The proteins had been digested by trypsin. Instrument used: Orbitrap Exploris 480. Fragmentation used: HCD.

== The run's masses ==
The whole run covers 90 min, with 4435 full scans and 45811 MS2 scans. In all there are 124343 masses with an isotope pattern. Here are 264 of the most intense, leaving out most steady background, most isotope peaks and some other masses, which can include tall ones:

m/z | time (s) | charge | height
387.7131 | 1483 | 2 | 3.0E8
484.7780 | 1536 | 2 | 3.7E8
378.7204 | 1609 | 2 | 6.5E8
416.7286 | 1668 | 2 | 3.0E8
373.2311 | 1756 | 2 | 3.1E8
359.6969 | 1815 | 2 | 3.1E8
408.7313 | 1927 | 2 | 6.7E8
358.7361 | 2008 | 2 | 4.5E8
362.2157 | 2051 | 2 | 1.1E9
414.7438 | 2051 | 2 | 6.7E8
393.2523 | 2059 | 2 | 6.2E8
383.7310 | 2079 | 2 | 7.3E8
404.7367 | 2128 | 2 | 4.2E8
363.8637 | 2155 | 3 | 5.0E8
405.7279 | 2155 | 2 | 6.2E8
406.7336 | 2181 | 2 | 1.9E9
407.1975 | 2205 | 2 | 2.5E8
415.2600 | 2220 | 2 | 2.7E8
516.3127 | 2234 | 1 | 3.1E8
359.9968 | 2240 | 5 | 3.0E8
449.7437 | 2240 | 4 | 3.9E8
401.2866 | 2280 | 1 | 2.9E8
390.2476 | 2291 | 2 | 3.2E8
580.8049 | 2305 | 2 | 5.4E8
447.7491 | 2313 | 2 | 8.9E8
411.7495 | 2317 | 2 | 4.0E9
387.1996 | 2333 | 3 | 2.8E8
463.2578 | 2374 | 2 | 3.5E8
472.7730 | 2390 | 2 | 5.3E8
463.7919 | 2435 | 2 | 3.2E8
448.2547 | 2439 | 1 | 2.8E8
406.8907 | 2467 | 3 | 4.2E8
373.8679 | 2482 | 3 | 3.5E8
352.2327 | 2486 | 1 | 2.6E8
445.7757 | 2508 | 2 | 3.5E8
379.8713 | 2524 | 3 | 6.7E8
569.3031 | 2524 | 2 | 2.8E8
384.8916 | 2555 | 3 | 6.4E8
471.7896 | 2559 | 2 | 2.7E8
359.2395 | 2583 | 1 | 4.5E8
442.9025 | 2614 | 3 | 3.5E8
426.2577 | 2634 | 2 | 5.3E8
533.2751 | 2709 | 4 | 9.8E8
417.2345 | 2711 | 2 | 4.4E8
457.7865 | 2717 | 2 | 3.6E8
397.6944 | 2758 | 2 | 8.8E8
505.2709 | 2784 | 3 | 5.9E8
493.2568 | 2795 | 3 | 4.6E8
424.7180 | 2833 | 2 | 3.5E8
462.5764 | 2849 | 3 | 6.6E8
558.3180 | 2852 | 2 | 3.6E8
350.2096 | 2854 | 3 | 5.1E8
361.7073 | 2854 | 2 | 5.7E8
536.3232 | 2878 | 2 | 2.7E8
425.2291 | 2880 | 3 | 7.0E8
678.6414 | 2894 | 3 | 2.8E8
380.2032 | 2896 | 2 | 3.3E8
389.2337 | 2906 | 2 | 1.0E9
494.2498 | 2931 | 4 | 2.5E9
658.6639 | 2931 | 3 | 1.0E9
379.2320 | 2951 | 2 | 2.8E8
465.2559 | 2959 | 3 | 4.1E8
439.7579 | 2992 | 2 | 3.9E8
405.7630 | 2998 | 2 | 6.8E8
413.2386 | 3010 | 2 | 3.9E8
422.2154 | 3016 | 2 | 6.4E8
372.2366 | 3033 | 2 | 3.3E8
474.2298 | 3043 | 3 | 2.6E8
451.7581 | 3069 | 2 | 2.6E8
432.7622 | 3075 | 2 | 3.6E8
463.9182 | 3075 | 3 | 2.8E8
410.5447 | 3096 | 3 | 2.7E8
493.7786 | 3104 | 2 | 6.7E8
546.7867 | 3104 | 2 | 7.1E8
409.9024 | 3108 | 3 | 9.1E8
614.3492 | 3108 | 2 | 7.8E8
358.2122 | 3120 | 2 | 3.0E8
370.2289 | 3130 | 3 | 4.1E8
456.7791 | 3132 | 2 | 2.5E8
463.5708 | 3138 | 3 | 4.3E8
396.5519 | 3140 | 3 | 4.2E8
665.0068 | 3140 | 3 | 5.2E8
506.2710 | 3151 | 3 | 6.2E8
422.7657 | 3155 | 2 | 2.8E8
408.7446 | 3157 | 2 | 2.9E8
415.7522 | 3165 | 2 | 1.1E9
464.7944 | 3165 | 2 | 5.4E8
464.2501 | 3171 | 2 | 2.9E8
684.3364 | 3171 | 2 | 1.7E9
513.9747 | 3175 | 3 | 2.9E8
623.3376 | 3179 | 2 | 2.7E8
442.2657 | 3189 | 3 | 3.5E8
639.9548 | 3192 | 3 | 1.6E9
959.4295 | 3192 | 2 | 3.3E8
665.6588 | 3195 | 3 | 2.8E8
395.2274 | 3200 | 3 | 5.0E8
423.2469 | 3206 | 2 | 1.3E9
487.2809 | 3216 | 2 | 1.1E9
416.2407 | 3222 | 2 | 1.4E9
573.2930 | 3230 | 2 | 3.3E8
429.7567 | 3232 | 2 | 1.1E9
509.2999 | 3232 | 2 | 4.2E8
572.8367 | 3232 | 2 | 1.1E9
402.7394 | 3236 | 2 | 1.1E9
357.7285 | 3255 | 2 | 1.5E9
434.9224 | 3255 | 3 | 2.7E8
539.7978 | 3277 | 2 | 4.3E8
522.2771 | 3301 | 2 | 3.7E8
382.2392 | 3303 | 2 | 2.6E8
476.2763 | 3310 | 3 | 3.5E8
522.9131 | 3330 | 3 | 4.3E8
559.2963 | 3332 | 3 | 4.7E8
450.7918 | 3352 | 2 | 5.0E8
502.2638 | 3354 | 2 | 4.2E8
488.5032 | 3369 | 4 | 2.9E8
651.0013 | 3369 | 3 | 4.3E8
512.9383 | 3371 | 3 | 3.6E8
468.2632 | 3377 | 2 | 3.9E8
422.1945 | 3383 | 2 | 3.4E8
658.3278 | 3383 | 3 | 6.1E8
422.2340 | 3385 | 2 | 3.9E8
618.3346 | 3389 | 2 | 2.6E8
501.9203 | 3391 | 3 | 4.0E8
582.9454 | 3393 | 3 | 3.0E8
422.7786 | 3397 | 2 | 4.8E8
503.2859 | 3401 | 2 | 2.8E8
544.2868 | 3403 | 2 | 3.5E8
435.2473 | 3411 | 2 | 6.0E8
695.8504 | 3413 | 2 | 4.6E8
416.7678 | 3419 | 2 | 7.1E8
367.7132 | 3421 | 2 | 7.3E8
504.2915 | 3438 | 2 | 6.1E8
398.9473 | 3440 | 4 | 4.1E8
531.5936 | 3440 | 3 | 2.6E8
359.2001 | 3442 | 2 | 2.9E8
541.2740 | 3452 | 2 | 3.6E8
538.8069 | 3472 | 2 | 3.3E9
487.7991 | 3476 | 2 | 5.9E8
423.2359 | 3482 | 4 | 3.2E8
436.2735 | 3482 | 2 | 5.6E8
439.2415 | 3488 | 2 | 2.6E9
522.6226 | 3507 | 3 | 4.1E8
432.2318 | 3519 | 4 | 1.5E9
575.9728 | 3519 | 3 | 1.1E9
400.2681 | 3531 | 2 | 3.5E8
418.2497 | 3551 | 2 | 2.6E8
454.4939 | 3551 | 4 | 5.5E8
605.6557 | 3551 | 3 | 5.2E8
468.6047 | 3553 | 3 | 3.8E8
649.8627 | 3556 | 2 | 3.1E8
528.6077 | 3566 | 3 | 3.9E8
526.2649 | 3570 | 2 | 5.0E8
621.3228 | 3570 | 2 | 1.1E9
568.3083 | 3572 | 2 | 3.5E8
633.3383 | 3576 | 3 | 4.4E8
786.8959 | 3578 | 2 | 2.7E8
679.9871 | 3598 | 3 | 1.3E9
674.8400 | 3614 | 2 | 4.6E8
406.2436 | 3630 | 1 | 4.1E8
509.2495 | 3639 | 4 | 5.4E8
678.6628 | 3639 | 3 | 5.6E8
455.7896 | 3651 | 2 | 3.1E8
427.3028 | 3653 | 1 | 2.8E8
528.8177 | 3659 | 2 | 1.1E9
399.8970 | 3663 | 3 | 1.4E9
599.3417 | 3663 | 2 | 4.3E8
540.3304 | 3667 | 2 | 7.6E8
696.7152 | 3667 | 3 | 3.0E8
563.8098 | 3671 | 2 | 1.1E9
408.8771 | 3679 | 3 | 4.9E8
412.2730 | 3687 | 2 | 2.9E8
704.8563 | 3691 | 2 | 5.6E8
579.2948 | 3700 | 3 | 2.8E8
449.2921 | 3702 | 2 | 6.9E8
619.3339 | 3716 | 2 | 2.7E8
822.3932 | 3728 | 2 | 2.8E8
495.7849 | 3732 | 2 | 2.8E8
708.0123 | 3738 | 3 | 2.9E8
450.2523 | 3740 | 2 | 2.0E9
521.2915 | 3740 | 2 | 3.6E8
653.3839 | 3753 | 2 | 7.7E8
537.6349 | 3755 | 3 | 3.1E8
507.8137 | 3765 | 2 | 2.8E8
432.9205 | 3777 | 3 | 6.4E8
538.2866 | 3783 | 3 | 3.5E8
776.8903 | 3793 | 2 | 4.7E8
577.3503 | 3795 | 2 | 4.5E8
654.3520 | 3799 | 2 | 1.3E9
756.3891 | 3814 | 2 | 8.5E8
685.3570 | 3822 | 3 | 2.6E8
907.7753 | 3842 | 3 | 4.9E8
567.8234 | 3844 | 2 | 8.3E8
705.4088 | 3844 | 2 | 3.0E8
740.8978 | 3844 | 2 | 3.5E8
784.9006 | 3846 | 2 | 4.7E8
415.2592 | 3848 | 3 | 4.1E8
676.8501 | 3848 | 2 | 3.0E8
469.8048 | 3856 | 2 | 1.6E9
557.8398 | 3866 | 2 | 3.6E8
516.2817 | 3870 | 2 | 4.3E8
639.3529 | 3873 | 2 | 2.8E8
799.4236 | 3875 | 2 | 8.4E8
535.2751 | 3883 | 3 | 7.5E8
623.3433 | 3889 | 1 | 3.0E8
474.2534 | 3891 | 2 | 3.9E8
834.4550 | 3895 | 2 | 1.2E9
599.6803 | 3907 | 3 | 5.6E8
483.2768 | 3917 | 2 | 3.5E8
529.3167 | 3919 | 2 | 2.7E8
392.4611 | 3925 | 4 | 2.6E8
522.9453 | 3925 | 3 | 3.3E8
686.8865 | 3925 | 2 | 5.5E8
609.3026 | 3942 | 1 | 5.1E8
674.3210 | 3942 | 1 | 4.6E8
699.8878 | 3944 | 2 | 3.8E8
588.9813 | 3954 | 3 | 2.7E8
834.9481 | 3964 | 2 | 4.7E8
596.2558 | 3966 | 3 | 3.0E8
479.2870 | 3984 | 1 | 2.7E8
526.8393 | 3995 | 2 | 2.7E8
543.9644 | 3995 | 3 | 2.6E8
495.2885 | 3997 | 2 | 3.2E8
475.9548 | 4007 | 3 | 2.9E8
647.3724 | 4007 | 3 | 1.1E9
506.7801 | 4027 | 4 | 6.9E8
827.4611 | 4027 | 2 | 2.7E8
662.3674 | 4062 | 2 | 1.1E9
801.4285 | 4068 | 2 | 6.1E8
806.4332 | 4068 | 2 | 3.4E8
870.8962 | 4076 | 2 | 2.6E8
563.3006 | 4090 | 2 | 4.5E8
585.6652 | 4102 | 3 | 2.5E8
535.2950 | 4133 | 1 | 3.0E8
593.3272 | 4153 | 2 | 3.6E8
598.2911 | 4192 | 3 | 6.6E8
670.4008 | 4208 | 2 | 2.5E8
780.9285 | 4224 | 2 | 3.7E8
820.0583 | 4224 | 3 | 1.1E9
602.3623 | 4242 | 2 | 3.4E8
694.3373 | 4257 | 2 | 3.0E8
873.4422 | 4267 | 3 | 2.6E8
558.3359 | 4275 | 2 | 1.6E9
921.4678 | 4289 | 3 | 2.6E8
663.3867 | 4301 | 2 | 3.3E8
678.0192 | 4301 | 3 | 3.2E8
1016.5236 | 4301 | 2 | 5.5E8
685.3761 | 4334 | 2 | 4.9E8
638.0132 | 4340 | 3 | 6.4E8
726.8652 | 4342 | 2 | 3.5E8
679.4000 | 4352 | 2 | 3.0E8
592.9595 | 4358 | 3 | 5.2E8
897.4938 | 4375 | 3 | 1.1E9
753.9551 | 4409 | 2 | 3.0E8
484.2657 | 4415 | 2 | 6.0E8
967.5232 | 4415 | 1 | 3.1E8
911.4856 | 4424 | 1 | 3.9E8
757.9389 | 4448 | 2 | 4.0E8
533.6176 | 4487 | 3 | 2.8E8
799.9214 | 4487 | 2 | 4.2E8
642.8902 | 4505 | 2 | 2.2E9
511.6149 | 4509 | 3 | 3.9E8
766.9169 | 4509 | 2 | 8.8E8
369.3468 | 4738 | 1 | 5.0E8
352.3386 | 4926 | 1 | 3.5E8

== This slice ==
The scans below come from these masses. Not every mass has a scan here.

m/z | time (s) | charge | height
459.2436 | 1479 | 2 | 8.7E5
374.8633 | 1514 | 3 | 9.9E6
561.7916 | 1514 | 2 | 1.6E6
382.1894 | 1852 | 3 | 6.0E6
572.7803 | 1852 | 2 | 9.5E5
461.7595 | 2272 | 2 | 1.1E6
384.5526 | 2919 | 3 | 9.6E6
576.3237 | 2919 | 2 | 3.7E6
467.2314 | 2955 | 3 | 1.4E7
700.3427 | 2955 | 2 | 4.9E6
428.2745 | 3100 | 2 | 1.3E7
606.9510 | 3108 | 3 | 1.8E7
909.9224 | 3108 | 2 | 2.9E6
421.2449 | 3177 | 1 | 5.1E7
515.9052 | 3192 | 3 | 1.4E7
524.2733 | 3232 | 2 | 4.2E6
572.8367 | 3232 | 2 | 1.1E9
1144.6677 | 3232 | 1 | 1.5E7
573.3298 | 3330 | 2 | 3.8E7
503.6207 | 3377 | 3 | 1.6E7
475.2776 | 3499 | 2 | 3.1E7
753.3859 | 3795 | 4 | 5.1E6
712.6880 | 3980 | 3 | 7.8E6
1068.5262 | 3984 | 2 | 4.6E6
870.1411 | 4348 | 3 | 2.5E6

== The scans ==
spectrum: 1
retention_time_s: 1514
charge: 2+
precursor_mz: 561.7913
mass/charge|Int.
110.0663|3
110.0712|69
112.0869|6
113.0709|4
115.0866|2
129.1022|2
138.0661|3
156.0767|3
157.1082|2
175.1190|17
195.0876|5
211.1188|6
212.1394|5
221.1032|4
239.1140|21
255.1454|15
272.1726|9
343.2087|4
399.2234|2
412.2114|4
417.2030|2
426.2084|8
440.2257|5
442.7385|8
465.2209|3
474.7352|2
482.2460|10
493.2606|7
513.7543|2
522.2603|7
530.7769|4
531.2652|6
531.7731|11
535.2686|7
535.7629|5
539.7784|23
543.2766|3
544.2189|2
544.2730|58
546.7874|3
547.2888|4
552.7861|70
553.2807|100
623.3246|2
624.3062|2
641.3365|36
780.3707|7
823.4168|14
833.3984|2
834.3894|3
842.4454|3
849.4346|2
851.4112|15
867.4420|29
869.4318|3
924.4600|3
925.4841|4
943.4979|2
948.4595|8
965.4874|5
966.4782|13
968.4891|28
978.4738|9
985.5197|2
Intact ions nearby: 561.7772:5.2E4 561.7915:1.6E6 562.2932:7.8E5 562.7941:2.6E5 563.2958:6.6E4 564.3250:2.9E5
Leading candidate: HTSRPSNAPR
Certainty: firm
Marked peaks: 553.2807 precursor-NH3 2+; 552.7861 precursor-H2O 2+; 110.0712 imm H; 641.3365 y6; 867.4420 y8-NH3; 968.4891 y9-NH3; 239.1140 b2; 175.1190 y1; 255.1454 y2-NH3; 851.4112 b8; 823.4168 a8; 482.2460 b4; 272.1726 y2; 426.2084 b8 2+; 948.4595 b9; 442.7385 y8 2+; 780.3707 b7; 493.2606 y9 2+; 211.1188 a2; 112.0869 imm R-NH3; 440.2257 y4-NH3; 343.2087 y3; 221.1032 b2-H2O; 465.2209 b4-NH3; 834.3894 b8-NH3; 833.3984 b8-H2O; 157.1082 y1-H2O; 474.7352 b9 2+; 623.3246 y6-H2O; 417.2030 b8-H2O 2+; 399.2234 y7 2+; 624.3062 y6-NH3; 985.5197 y9

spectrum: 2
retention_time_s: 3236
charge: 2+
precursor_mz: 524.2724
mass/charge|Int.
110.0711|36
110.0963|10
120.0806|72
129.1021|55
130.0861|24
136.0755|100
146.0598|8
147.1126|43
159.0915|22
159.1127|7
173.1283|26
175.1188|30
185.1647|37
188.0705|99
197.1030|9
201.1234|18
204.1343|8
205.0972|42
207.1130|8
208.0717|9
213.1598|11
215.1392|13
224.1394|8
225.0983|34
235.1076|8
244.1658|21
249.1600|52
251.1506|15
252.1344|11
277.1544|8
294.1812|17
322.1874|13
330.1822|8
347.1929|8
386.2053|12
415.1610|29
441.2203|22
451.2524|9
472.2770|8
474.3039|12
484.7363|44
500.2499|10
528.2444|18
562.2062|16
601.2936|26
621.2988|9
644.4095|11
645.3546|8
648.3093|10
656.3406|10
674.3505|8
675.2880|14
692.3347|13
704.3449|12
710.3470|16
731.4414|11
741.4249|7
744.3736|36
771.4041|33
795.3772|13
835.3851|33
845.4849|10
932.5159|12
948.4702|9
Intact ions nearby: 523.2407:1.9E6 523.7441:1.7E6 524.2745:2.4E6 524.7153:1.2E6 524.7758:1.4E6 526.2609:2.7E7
Leading candidate: VLMDELAEK
Certainty: good
Marked peaks: 129.1021 y1-H2O; 147.1126 y1; 185.1647 a2; 835.3851 y7; 130.0861 y1-NH3; 441.2203 b4-H2O; 704.3449 y6; 213.1598 b2; 948.4702 y8; 347.1929 y3

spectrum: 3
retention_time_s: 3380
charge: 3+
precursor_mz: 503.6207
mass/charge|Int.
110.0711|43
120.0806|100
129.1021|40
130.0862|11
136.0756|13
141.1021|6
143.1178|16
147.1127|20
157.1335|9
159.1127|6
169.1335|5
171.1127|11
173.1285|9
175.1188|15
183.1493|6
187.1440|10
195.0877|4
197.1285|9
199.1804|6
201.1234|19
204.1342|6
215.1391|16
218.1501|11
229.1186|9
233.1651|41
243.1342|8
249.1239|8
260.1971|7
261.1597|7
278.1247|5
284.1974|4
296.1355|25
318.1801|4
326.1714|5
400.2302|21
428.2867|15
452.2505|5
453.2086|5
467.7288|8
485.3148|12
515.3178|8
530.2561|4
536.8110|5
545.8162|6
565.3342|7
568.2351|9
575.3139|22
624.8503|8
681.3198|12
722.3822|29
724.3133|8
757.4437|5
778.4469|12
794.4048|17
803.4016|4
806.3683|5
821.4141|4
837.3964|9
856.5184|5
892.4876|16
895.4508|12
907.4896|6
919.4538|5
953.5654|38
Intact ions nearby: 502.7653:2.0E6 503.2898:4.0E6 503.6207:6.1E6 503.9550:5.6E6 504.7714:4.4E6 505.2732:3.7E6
Leading candidate: FITGHPVEISPLAK
Certainty: firm
Marked peaks: 120.0806 imm F; 110.0711 imm H; 233.1651 a2; 129.1021 y1-H2O; 953.5654 y9; 296.1355 internal TGH; 147.1127 y1; 201.1234 y2-NH3; 215.1391 internal IT; 428.2867 y4; 218.1501 y2; 130.0862 y1-NH3; 187.1440 internal IT-CO; 197.1285 internal PV; 229.1186 internal VE; 515.3178 y5; 243.1342 internal EI; 624.8503 y12 2+; 261.1597 b2; 545.8162 y10 2+; 278.1247 internal TGH-H2O; 856.5184 y8; 757.4437 y7; 169.1335 internal PV-CO; 536.8110 y10-H2O 2+; 326.1714 internal PVE; 195.0877 internal GH

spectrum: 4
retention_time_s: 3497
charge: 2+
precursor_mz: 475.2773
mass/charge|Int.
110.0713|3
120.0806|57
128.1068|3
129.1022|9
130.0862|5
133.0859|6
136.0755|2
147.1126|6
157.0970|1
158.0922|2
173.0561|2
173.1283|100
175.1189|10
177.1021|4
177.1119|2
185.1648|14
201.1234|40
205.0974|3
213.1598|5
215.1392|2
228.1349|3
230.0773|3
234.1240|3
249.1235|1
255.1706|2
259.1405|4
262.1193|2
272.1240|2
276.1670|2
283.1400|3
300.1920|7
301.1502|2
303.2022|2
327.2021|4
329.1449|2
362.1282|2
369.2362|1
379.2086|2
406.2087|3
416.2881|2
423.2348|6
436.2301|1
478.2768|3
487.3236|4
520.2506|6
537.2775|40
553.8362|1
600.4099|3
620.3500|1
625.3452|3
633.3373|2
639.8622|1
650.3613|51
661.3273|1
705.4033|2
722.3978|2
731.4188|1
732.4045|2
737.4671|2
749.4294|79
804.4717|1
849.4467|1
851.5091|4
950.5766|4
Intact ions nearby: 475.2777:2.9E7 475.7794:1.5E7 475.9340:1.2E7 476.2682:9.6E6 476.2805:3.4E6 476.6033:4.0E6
Leading candidate: SIVINFTR
Certainty: firm
Marked peaks: 173.1283 a2; 749.4294 y6; 120.0806 imm F; 650.3613 y5; 537.2775 y4; 201.1234 b2; 185.1648 internal IV-CO; 175.1189 y1; 300.1920 b3; 520.2506 y4-NH3; 423.2348 y3; 213.1598 internal IV; 259.1405 y2-NH3; 327.2021 internal VIN; 406.2087 y3-NH3; 228.1349 internal IN; 234.1240 internal NF-CO; 633.3373 y5-NH3; 732.4045 y6-NH3; 276.1670 y2; 262.1193 internal NF; 158.0922 y1-NH3; 249.1235 internal FT; 731.4188 y6-H2O
Likely also present: FGDGVVNHLALGVK, charge 3, m/z 475.93; its peaks: 147.1126 y1; 205.0974 b2; 303.2022 y3; 416.2881 y4; 487.3236 y5; 600.4099 y6; 737.4671 y7; 851.5091 y8; 950.5766 y9

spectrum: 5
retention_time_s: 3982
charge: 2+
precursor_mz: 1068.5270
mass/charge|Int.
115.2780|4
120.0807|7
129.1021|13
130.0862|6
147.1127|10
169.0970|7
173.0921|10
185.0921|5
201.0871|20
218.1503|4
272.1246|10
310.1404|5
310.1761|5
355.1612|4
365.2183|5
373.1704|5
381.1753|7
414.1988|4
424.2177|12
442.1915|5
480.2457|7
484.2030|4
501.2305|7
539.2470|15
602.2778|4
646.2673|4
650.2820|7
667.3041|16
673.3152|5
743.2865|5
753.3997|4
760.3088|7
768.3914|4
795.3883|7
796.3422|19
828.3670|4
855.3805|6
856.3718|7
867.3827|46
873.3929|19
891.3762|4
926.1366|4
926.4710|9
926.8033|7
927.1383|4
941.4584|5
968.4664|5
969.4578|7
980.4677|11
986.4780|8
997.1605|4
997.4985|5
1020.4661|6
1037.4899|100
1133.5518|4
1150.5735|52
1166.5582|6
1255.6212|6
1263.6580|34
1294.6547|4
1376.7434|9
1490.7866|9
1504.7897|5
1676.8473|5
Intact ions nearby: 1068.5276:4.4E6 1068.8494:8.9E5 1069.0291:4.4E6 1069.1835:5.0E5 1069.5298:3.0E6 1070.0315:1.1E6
Leading candidate: AEATSGENLLIGIAEQDNYK
Certainty: firm
Marked peaks: 1037.4899 y9; 1150.5735 y10; 867.3827 y7; 1263.6580 y11; 201.0871 b2; 873.3929 b9; 796.3422 y6; 667.3041 y5; 539.2470 y4; 129.1021 y1-H2O; 424.2177 y3; 980.4677 y8; 173.0921 a2; 272.1246 b3; 147.1127 y1; 1376.7434 y12; 1490.7866 y13; 986.4780 b10; 856.3718 b9-NH3; 650.2820 y5-NH3; 760.3088 b8; 969.4578 b10-NH3; 855.3805 b9-H2O; 1020.4661 y9-NH3; 130.0862 y1-NH3; 968.4664 b10-H2O; 1676.8473 y15; 743.2865 b8-NH3; 373.1704 b4; 442.1915 b5-H2O; 310.1761 y2; 646.2673 b7; 1133.5518 y10-NH3; 414.1988 internal GENL; 355.1612 b4-H2O

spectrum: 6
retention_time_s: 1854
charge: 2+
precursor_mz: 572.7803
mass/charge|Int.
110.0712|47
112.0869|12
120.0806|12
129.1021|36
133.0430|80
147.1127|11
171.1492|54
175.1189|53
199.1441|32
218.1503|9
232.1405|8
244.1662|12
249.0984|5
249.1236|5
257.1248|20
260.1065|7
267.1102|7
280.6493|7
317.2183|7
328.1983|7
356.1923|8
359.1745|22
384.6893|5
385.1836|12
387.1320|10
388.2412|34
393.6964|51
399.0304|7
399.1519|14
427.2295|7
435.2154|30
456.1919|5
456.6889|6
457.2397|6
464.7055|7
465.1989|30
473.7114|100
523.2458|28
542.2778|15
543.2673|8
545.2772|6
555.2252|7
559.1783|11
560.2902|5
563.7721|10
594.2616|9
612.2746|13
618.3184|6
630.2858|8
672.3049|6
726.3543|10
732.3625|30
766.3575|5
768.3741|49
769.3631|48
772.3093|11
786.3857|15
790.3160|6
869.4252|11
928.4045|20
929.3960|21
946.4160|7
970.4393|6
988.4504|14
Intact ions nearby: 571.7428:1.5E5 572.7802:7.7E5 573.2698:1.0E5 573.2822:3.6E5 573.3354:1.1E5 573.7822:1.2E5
Leading candidate: VVC(+57.02)PEGDGRR
Certainty: firm
Marked peaks: 473.7114 y8 2+; 133.0430 imm C(cam); 171.1492 a2; 175.1189 y1; 393.6964 y7 2+; 768.3741 y7-H2O; 769.3631 y7-NH3; 388.2412 y3; 199.1441 b2; 465.1989 y8-NH3 2+; 523.2458 y9 2+; 359.1745 b3; 929.3960 y8-NH3; 928.4045 y8-H2O; 786.3857 y7; 542.2778 y5-H2O; 399.1519 internal PEGD; 612.2746 internal PEGDGR; 112.0869 imm R-NH3; 385.1836 y7-NH3 2+; 563.7721 precursor-H2O 2+; 387.1320 internal C(+57.02)PE; 543.2673 y5-NH3; 280.6493 y5 2+; 946.4160 y8; 260.1065 internal VC(+57.02); 464.7055 y8-H2O 2+; 970.4393 b9; 672.3049 y6-NH3; 560.2902 y5; 384.6893 y7-H2O 2+

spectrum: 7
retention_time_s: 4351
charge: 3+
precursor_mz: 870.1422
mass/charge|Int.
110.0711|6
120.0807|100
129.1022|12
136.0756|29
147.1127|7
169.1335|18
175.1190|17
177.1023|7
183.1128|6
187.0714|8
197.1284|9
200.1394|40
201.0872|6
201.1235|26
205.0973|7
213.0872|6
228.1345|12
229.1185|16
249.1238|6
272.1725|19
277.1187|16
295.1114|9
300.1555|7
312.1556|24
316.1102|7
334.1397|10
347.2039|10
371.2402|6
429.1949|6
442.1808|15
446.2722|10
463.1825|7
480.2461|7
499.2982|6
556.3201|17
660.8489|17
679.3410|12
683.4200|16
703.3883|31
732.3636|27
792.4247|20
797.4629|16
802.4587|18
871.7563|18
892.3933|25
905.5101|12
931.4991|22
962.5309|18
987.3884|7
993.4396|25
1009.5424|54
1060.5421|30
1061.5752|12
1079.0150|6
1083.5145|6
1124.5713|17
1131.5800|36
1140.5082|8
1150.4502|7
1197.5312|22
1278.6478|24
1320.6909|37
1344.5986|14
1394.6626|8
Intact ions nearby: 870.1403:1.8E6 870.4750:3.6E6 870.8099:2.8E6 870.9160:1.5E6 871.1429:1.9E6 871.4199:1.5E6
Leading candidate: NIPGPVEQALIGVPVDPDNPVNVVR
Certainty: good
Marked peaks: 1009.5424 y9; 200.1394 a2; 1320.6909 y12; 312.1556 internal PVD; 1124.5713 y10; 175.1190 y1; 660.8489 y12 2+; 797.4629 y7; 683.4200 y6; 228.1345 b2; 480.2461 internal PGPVE

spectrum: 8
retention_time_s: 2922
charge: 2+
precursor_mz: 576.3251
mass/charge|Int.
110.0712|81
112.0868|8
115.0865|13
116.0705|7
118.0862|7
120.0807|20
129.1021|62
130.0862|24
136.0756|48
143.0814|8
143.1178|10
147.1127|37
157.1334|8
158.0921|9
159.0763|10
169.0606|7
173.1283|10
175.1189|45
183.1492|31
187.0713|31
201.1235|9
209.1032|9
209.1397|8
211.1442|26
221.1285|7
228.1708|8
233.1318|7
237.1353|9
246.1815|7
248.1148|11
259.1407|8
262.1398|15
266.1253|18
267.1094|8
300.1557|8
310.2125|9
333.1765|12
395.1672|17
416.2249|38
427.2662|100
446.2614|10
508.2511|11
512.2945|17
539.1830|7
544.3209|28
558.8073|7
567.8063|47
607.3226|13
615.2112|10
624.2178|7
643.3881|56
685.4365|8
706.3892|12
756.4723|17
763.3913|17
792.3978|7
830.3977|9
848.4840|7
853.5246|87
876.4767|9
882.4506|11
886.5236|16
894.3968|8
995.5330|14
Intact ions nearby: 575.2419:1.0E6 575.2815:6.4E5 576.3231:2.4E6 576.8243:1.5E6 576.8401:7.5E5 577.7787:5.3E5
Leading candidate: RLC(+57.02)YVAITR
Certainty: good
Marked peaks: 136.0756 imm Y; 567.8063 precursor-NH3 2+; 175.1189 y1; 763.3913 b6; 995.5330 y8; 882.4506 y7; 876.4767 b7; 158.0921 y1-NH3; 112.0868 imm R-NH3; 259.1407 y2-NH3; 848.4840 a7

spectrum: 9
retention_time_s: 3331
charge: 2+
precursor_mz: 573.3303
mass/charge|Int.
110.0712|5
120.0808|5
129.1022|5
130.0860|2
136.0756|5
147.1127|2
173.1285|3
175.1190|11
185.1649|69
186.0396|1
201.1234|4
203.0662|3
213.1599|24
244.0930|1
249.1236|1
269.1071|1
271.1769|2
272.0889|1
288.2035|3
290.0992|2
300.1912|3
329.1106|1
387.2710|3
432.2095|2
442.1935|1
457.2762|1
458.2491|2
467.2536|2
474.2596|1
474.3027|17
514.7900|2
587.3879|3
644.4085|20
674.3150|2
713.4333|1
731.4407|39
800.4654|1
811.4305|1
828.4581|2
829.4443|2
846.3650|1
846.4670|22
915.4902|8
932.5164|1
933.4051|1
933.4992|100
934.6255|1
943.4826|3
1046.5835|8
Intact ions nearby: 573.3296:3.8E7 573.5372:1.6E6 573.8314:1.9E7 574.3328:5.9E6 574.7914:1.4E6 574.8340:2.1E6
Leading candidate: VLSN(+0.98)SGISVIR
Certainty: firm
Marked peaks: 933.4992 y9; 185.1649 a2; 731.4407 y7; 213.1599 b2; 846.4670 y8; 644.4085 y6; 474.3027 y4; 175.1190 y1; 915.4902 y9-H2O; 1046.5835 y10; 201.1234 internal LS; 587.3879 y5; 173.1285 internal LS-CO; 203.0662 internal SN(+0.98); 300.1912 b3; 288.2035 y2; 387.2710 y3; 514.7900 y10-H2O 2+; 828.4581 y8-H2O; 829.4443 y8-NH3; 467.2536 y9 2+; 290.0992 internal SN(+0.98)S; 271.1769 y2-NH3; 458.2491 y9-H2O 2+; 272.0889 internal SN(+0.98)S-H2O; 457.2762 y4-NH3; 713.4333 y7-H2O

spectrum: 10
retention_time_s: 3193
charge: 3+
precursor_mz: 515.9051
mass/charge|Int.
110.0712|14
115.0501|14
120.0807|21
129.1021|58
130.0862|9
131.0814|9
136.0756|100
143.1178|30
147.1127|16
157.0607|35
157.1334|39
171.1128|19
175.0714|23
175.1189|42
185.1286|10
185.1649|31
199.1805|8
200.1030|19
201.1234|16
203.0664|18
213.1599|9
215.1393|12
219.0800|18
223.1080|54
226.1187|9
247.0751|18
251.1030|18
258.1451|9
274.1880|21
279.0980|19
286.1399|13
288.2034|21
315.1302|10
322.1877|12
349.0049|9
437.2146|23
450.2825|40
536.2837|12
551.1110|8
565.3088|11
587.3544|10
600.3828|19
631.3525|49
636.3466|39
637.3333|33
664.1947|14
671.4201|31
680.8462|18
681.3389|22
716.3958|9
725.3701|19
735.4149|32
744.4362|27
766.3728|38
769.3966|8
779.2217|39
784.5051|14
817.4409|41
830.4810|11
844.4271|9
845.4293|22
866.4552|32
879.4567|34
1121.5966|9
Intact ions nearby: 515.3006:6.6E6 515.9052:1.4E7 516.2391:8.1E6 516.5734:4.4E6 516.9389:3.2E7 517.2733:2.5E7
Leading candidate: SDYDAQMVADFRK
Certainty: firm
Marked peaks: 136.0756 imm Y; 129.1021 y1-H2O; 450.2825 y3; 636.3466 y5; 866.4552 y7; 735.4149 y6; 175.0714 a2; 120.0807 imm F; 203.0664 b2; 147.1127 y1; 286.1399 internal VAD; 565.3088 y4; 315.1302 internal DAQ; 130.0862 y1-NH3

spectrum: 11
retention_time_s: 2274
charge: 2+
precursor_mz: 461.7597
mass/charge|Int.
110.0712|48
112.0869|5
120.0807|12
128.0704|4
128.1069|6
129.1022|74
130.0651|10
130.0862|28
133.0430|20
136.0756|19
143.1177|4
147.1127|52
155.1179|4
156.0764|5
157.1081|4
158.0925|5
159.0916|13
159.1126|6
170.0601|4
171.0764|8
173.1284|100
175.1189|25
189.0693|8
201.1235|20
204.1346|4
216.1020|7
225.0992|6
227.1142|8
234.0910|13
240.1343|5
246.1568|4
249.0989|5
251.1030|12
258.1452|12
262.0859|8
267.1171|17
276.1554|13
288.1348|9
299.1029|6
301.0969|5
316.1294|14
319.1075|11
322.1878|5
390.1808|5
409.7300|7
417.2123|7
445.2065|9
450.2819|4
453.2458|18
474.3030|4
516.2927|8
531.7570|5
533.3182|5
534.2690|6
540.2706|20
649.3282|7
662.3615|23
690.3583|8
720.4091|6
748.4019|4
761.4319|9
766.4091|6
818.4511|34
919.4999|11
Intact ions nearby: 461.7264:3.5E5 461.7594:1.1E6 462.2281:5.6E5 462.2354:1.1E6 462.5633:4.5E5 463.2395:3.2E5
Leading candidate: RYEVTVR
Certainty: tentative
Marked peaks: 175.1189 y1; 136.0756 imm Y; 453.2458 precursor-NH3 2+; 649.3282 b5; 766.4091 y6; 158.0925 y1-NH3; 112.0869 imm R-NH3; 474.3030 y4; 748.4019 b6; 157.1081 y1-H2O

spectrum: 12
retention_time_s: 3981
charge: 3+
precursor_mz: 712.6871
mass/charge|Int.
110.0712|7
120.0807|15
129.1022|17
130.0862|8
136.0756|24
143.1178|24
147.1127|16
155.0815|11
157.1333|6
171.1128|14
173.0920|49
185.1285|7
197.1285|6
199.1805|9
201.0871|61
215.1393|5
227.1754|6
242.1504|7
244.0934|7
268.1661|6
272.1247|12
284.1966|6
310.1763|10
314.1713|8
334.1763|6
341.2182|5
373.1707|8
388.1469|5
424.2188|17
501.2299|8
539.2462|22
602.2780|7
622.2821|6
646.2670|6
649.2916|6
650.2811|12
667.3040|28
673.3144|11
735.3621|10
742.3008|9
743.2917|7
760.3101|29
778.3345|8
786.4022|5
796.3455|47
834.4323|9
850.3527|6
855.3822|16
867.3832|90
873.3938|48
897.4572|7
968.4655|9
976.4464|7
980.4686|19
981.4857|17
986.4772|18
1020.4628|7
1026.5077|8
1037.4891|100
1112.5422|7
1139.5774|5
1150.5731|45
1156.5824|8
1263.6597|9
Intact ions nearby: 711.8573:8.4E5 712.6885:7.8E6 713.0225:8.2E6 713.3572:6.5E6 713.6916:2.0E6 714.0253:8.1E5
The same neutral mass as scan 5, at another charge and at about the same time. Shared peaks include that scan's y4, y5, y6, y7, y8, y9, y10 and y11.
Leading candidate: AEATSGENLLIGIAEQDNYK
Certainty: firm
Marked peaks: 1037.4891 y9; 867.3832 y7; 201.0871 b2; 173.0920 a2; 873.3938 b9; 796.3455 y6; 1150.5731 y10; 760.3101 b8; 667.3040 y5; 136.0756 imm Y; 143.1178 internal IG-CO; 539.2462 y4; 980.4686 y8; 986.4772 b10; 424.2188 y3; 129.1022 y1-H2O; 855.3822 b9-H2O; 147.1127 y1; 171.1128 internal IG; 272.1247 b3; 650.2811 y5-NH3; 310.1763 y2; 199.1805 internal LL-CO; 1263.6597 y11; 968.4655 b10-H2O; 742.3008 b8-H2O; 778.3345 y6-H2O; 373.1707 b4; 1156.5824 b12; 314.1713 internal IAE; 130.0862 y1-NH3; 1020.4628 y9-NH3; 244.0934 internal EN; 185.1285 internal IA; 242.1504 internal GIA; 157.1333 internal IA-CO; 284.1966 internal LIG; 227.1754 internal LL; 649.2916 y5-H2O; 850.3527 y7-NH3; 646.2670 b7; 388.1469 internal SGEN; 341.2182 internal NLL

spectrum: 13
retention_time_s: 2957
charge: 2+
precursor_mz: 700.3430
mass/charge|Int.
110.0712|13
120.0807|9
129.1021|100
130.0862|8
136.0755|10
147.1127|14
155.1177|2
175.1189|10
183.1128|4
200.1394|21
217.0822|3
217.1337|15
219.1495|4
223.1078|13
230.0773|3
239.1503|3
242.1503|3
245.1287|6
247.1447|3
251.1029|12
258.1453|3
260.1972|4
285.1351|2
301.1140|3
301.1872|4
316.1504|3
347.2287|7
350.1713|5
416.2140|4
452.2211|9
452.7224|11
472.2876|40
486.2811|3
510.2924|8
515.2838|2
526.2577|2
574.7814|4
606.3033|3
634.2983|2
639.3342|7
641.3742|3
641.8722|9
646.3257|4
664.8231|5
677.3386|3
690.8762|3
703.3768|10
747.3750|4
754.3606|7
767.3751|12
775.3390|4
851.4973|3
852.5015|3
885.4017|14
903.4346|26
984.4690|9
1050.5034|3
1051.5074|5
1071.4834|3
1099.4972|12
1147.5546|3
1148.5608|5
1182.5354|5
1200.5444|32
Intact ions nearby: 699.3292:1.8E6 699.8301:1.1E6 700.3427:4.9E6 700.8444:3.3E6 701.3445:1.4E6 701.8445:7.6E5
Leading candidate: AKTDVMDEYSIK
Certainty: firm
Marked peaks: 129.1021 y1-H2O; 1200.5444 y10; 200.1394 b2; 885.4017 y7; 147.1127 y1; 1099.4972 y9; 136.0755 imm Y; 984.4690 y8; 130.0862 y1-NH3; 510.2924 y4; 347.2287 y3; 754.3606 y6; 639.3342 y5; 1182.5354 y10-H2O; 664.8231 y11 2+; 183.1128 b2-NH3; 646.3257 b6; 416.2140 b4; 260.1972 y2; 301.1872 b3; 316.1504 internal TDV; 515.2838 b5

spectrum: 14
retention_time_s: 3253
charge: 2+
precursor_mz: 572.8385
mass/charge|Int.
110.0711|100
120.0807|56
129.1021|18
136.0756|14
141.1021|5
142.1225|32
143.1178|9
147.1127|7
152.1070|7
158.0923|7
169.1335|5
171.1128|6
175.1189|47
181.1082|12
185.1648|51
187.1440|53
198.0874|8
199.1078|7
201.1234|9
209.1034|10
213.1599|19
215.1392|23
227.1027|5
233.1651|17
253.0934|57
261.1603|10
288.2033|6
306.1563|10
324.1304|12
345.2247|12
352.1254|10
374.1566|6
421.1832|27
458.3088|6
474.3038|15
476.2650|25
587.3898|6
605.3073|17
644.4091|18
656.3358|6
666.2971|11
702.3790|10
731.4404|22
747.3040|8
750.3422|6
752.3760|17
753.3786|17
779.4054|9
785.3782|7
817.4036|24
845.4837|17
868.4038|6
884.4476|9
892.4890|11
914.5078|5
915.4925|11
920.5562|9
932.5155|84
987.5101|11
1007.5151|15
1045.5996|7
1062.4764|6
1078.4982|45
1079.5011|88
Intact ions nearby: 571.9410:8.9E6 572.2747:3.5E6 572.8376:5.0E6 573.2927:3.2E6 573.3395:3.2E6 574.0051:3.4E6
Against scan 9, this peptide measures about 0.98 Da lighter. Recurring here: scan 9's b2, y1, y2, y4, y5, y6 and y7. Shifted by that mass: that scan's y8 to 845.4837, y9 to 932.5155, y10 to 1045.5996.
Leading candidate: VLSNSGISVIR
Certainty: firm
Marked peaks: 932.5155 y9; 185.1648 a2; 175.1189 y1; 731.4404 y7; 213.1599 b2; 644.4091 y6; 845.4837 y8; 474.3038 y4; 915.4925 y9-NH3; 1045.5996 y10; 158.0923 y1-NH3; 288.2033 y2; 587.3898 y5; 914.5078 y9-H2O
Likely also present: GTGLDDEGLIR, charge 2, m/z 573.29; its peaks: 458.3088 y4; 702.3790 y6; 817.4036 y7; 987.5101 y9

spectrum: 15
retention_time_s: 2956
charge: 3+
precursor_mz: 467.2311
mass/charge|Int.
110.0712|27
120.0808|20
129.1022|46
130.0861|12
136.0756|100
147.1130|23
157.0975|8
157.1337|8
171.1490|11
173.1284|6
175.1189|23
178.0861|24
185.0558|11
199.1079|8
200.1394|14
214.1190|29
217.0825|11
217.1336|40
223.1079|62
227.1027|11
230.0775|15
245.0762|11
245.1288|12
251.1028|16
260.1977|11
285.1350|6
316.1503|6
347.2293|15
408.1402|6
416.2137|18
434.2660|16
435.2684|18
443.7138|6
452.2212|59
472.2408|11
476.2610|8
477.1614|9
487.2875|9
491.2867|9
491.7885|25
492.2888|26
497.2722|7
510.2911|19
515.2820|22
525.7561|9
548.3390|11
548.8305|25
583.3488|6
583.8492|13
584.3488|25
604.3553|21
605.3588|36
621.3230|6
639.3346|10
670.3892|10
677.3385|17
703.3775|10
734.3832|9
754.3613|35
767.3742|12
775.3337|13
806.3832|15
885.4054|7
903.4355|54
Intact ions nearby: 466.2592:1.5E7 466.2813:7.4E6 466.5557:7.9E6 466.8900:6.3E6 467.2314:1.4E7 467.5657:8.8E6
The same neutral mass as scan 13, in a different charge state and at about the same time. Shared peaks include scan 13's b5, y1, y2, y3, y4, y5, y6 and y7.
Leading candidate: AKTDVMDEYSIK
Certainty: firm
Marked peaks: 136.0756 imm Y; 129.1022 y1-H2O; 754.3613 y6; 147.1130 y1; 515.2820 b5; 510.2911 y4; 416.2137 b4; 347.2293 y3; 200.1394 b2; 130.0861 y1-NH3; 260.1977 y2; 639.3346 y5; 487.2875 a5; 497.2722 b5-H2O; 885.4054 y7; 621.3230 y5-H2O; 408.1402 internal DEY; 316.1503 internal TDV

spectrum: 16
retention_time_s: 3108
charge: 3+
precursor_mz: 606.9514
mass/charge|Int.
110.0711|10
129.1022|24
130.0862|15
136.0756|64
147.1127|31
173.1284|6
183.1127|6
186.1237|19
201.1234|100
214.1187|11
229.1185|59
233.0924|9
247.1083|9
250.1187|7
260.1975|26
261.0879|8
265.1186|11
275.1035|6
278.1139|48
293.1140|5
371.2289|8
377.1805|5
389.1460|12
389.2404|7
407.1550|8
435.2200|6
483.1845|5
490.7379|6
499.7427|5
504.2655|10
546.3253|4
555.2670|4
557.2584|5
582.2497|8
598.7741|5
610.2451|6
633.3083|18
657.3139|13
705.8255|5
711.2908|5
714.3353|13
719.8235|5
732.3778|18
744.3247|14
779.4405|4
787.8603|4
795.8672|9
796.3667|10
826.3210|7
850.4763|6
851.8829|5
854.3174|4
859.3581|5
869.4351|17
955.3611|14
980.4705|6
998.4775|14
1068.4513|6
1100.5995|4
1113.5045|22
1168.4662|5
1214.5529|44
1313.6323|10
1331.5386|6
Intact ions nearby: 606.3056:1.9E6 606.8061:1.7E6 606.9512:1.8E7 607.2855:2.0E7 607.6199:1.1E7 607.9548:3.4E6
Leading candidate: VEYNVTDEHVEDELK
Certainty: firm
Marked peaks: 201.1234 a2; 136.0756 imm Y; 229.1185 b2; 278.1139 internal YN; 1214.5529 y10; 147.1127 y1; 260.1975 y2; 129.1022 y1-H2O; 1113.5045 y9; 186.1237 internal NV-CO; 633.3083 y5; 732.3778 y6; 869.4351 y7; 130.0862 y1-NH3; 998.4775 y8; 657.3139 y11 2+; 714.3353 y12 2+; 389.1460 internal EYN-H2O; 265.1186 internal EY-CO; 214.1187 internal NV; 796.3667 y13 2+ M+1; 1313.6323 y11; 110.0711 imm H; 504.2655 y4; 795.8672 y13 2+; 407.1550 internal EYN; 371.2289 y3-H2O; 250.1187 internal YN-CO; 389.2404 y3; 490.7379 y8-H2O 2+; 980.4705 y8-H2O; 435.2200 y7 2+; 275.1035 internal EY-H2O; 293.1140 internal EY; 705.8255 y12-NH3 2+; 483.1845 internal TDEH; 377.1805 internal YNV; 499.7427 y8 2+; 598.7741 y10-H2O 2+; 851.8829 y14-NH3 2+; 557.2584 y9 2+

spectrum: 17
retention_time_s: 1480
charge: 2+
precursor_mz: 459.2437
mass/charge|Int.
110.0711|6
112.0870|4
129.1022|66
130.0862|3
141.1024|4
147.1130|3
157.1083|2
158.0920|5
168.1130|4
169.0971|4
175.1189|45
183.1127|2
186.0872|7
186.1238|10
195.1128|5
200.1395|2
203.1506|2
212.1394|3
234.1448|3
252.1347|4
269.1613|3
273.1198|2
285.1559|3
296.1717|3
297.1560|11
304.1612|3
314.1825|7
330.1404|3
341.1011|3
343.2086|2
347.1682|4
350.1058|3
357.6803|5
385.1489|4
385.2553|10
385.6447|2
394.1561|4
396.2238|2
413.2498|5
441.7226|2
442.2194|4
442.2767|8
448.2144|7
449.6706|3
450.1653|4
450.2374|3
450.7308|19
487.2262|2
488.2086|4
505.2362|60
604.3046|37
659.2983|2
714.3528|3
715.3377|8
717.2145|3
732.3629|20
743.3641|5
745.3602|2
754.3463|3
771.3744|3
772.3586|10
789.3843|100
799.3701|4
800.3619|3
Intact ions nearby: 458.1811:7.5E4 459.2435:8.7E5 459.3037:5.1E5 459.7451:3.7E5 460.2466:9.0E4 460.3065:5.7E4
Leading candidate: KGQVGTGDR
Certainty: firm
Marked peaks: 789.3843 y8; 505.2362 y5; 175.1189 y1; 604.3046 y6; 732.3629 y7; 450.7308 precursor-NH3 2+; 297.1560 b3-NH3; 186.1238 b2; 772.3586 y8-NH3; 385.2553 a4; 715.3377 y7-NH3; 314.1825 b3; 448.2144 y4; 186.0872 internal GQ; 413.2498 b4; 357.6803 y7-H2O 2+; 158.0920 y1-NH3; 743.3641 b8; 168.1130 b2-H2O; 488.2086 y5-NH3; 347.1682 y3; 112.0870 imm R-NH3; 169.0971 b2-NH3; 285.1559 internal GQV; 450.2374 precursor-H2O 2+; 296.1717 b3-H2O; 330.1404 y3-NH3; 714.3528 y7-H2O; 771.3744 y8-H2O; 487.2262 y5-H2O; 396.2238 b4-NH3; 157.1083 y1-H2O; 273.1198 y2-NH3

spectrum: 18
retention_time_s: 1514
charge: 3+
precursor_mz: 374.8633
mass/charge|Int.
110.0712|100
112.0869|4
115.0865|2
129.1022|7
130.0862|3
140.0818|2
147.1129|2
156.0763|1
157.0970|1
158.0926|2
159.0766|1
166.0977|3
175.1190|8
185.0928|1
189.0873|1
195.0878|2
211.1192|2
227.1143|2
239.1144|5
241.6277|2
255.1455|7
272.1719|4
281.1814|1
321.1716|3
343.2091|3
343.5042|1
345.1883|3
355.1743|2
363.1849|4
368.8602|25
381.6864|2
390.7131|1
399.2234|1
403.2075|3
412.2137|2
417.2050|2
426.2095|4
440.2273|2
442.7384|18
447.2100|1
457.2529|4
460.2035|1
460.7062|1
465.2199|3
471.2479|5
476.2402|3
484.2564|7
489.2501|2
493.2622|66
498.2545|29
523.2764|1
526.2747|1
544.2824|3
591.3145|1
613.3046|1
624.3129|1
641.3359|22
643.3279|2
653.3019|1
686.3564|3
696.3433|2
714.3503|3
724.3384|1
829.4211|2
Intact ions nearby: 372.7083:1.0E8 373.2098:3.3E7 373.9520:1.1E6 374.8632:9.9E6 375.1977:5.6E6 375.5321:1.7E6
Same neutral mass as scan 1, in a different charge state and at about the same time. Shared peaks include scan 1's b8 2+, y1, y2, y3, y6, y7 2+, y8 2+ and y9 2+.
Leading candidate: HTSRPSNAPR
Certainty: firm
Marked peaks: 110.0712 imm H; 493.2622 y9 2+; 368.8602 precursor-H2O 3+; 641.3359 y6; 442.7384 y8 2+; 175.1190 y1; 255.1455 y2-NH3; 484.2564 y9-H2O 2+; 239.1144 b2; 112.0869 imm R-NH3; 426.2095 b8 2+; 272.1719 y2; 457.2529 y4; 343.2091 y3; 544.2824 y5; 321.1716 y6 2+; 345.1883 internal TSR; 465.2199 b4-NH3; 211.1192 a2; 417.2050 b8-H2O 2+; 241.6277 b4 2+; 381.6864 b7-H2O 2+; 158.0926 y1-NH3; 440.2273 y4-NH3; 399.2234 y7 2+; 185.0928 internal PS; 624.3129 y6-NH3; 526.2747 y5-H2O; 189.0873 internal TS; 157.0970 internal PS-CO; 390.7131 y7-NH3 2+

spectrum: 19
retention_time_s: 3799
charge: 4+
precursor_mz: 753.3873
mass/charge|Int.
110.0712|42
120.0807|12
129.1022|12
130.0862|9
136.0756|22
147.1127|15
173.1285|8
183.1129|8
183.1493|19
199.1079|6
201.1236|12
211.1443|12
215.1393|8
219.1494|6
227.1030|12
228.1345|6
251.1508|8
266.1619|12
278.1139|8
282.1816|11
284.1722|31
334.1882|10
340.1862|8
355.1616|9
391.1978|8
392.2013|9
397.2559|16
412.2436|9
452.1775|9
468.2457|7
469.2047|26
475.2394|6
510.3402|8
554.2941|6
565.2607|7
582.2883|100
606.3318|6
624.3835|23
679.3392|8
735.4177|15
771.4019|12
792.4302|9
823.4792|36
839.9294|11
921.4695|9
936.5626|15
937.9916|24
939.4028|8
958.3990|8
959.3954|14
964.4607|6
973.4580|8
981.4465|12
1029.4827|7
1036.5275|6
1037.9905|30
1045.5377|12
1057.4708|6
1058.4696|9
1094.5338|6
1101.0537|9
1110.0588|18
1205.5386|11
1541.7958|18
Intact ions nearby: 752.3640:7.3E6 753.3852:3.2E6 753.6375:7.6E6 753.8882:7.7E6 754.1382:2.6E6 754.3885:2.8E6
Leading candidate: IPEGANPLENTPVHPESYELAQNILHK
Certainty: firm
Marked peaks: 582.2883 b6; 110.0712 imm H; 823.4792 y7; 284.1722 y2; 1037.9905 b19 2+; 469.2047 internal PEGAN; 937.9916 y16 2+; 624.3835 y5; 136.0756 imm Y; 183.1493 a2; 1110.0588 y19 2+; 1541.7958 y13; 397.2559 y3; 147.1127 y1; 936.5626 y8; 735.4177 y6-NH3; 1045.5377 y18 2+; 266.1619 y2-H2O; 211.1443 b2; 129.1022 y1-H2O; 227.1030 internal PE; 771.4019 y13 2+; 839.9294 y14 2+; 334.1882 internal PVH; 921.4695 b9; 130.0862 y1-NH3; 1101.0537 y19-H2O 2+; 792.4302 b8; 412.2436 y7 2+; 355.1616 internal PEGA; 251.1508 internal LH; 510.3402 y4; 679.3392 b7; 340.1862 b3; 468.2457 b5; 565.2607 b6-NH3; 1029.4827 b19-NH3 2+; 199.1079 internal TP; 1036.5275 y18-H2O 2+; 554.2941 a6; 964.4607 b18-H2O 2+; 1094.5338 b20 2+; 228.1345 internal NI

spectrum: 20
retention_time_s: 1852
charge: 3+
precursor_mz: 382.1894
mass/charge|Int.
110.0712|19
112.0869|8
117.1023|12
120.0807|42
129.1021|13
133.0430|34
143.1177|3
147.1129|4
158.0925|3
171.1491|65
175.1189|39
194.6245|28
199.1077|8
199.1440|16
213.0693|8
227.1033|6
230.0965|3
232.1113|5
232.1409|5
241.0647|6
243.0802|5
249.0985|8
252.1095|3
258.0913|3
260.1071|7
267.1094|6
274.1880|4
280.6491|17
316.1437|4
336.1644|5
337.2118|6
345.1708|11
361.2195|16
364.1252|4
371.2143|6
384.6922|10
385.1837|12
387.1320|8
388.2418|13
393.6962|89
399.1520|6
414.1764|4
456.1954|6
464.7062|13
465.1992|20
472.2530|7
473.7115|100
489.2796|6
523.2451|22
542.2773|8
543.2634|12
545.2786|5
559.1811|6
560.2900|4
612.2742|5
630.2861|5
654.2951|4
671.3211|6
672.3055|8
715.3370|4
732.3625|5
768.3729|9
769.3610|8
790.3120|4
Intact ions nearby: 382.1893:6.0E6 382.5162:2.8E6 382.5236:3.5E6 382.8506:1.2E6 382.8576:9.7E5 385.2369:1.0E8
Same neutral mass as scan 6, at another charge and at about the same time. Recurring here: that scan's b2, y1, y3, y5, y5 2+, y7 2+, y8 2+ and y9 2+.
Leading candidate: VVC(+57.02)PEGDGRR
Certainty: firm
Marked peaks: 473.7115 y8 2+; 393.6962 y7 2+; 171.1491 a2; 175.1189 y1; 133.0430 imm C(cam); 194.6245 y3 2+; 523.2451 y9 2+; 465.1992 y8-NH3 2+; 280.6491 y5 2+; 199.1440 b2; 388.2418 y3; 464.7062 y8-H2O 2+; 543.2634 y5-NH3; 385.1837 y7-NH3 2+; 345.1708 y6 2+; 384.6922 y7-H2O 2+; 768.3729 y7-H2O; 542.2773 y5-H2O; 672.3055 y6-NH3; 387.1320 internal C(+57.02)PE; 112.0869 imm R-NH3; 769.3610 y7-NH3; 199.1077 internal PE-CO; 260.1071 internal VC(+57.02); 371.2143 y3-NH3; 671.3211 y6-H2O; 399.1520 internal PEGD; 227.1033 internal PE; 612.2742 internal PEGDGR; 232.1113 internal VC(+57.02)-CO; 336.1644 y6-H2O 2+; 560.2900 y5; 316.1437 y8 3+; 158.0925 y1-NH3; 230.0965 internal C(+57.02)P-CO; 258.0913 internal C(+57.02)P

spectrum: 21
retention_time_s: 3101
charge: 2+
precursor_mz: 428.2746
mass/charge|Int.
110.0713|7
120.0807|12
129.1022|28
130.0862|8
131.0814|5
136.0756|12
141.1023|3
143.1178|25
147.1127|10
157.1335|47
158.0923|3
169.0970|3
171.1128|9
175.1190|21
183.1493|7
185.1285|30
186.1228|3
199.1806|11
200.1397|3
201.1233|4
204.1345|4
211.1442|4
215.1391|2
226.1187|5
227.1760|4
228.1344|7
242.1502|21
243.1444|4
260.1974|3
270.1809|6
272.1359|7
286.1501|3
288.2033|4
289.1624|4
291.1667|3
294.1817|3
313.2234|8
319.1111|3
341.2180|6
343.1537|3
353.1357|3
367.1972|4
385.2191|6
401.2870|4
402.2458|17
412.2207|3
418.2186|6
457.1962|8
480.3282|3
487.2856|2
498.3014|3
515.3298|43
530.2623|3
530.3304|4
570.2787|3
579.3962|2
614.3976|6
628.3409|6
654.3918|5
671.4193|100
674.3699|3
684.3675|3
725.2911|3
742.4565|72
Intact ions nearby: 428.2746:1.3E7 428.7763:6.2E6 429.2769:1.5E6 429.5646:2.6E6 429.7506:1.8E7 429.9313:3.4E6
Leading candidate: IAGVILNR
Certainty: firm
Marked peaks: 671.4193 y6; 742.4565 y7; 157.1335 a2; 515.3298 y4; 185.1285 b2; 175.1190 y1; 242.1502 b3; 402.2458 y3; 199.1806 internal IL-CO; 313.2234 a4; 272.1359 y2-NH3; 228.1344 internal LN; 614.3976 y5; 270.1809 internal GVI; 385.2191 y3-NH3; 341.2180 b4; 654.3918 y6-NH3; 227.1760 internal IL; 289.1624 y2; 200.1397 internal LN-CO; 158.0923 y1-NH3; 498.3014 y4-NH3

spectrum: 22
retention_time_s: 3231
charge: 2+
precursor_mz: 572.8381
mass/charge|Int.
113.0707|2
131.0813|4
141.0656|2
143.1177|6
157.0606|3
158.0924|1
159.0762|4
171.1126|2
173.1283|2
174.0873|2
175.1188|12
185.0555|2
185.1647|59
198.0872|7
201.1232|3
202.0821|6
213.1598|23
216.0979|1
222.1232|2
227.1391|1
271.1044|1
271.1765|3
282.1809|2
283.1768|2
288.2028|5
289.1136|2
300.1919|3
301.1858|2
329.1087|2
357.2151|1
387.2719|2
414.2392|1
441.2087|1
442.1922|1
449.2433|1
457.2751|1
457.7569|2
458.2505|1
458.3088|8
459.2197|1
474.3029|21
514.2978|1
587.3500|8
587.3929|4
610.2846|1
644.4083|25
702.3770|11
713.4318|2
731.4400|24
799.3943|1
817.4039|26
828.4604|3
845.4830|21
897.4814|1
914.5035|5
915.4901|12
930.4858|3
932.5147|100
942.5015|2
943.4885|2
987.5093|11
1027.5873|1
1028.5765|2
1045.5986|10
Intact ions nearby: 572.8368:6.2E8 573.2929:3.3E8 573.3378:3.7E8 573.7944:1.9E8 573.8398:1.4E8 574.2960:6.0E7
The same precursor as scan 14 and at about the same time. Recurring here: that scan's y2, y4, y5, y6, y7, y8, y9 and y10.
Leading candidate: VLSNSGISVIR
Certainty: firm
Marked peaks: 932.5147 y9; 185.1647 a2; 644.4083 y6; 731.4400 y7; 213.1598 b2; 845.4830 y8; 474.3029 y4; 915.4901 y9-NH3; 175.1188 y1; 1045.5986 y10; 202.0821 internal SN; 143.1177 internal GI-CO; 914.5035 y9-H2O; 288.2028 y2; 587.3929 y5; 271.1765 y2-NH3; 300.1919 b3; 201.1232 internal LS; 828.4604 y8-NH3; 289.1136 internal SNS; 457.7569 y9-H2O 2+; 171.1126 internal GI; 387.2719 y3; 282.1809 b3-H2O; 713.4318 y7-H2O; 1028.5765 y10-NH3; 173.1283 internal LS-CO; 174.0873 internal SN-CO; 271.1044 internal SNS-H2O; 414.2392 b4; 1027.5873 y10-H2O; 514.2978 y10-H2O 2+; 357.2151 y7-H2O 2+; 158.0924 y1-NH3; 458.2505 y9-NH3 2+; 457.2751 y4-NH3
Likely also present: GTGLDDEGLIR, charge 2, m/z 573.29; its peaks: 159.0762 b2; 216.0979 b3; 458.3088 y4; 587.3500 y5; 702.3770 y6; 817.4039 y7; 930.4858 y8; 987.5093 y9

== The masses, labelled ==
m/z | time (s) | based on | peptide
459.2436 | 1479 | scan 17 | KGQVGTGDR
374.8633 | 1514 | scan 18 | HTSRPSNAPR
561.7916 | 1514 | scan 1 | HTSRPSNAPR
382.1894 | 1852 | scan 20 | VVC(+57.02)PEGDGRR
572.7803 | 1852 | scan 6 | VVC(+57.02)PEGDGRR
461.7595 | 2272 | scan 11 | RYEVTVR (uncertain)
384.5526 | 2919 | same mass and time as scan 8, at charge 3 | RLC(+57.02)YVAITR
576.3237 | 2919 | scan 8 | RLC(+57.02)YVAITR
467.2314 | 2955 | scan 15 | AKTDVMDEYSIK
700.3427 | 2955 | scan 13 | AKTDVMDEYSIK
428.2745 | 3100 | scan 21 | IAGVILNR
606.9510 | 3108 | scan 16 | VEYNVTDEHVEDELK
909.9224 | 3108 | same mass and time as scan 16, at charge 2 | VEYNVTDEHVEDELK
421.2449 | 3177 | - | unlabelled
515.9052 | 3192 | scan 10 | SDYDAQMVADFRK
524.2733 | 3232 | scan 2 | VLMDELAEK
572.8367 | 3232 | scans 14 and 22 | VLSNSGISVIR
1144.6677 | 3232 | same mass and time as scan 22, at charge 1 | VLSNSGISVIR
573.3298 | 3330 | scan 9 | VLSN(+0.98)SGISVIR
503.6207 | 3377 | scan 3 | FITGHPVEISPLAK
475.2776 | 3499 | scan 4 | SIVINFTR
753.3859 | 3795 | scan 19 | IPEGANPLENTPVHPESYELAQNILHK
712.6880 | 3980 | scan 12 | AEATSGENLLIGIAEQDNYK
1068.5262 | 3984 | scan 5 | AEATSGENLLIGIAEQDNYK
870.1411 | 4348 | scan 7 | NIPGPVEQALIGVPVDPDNPVNVVR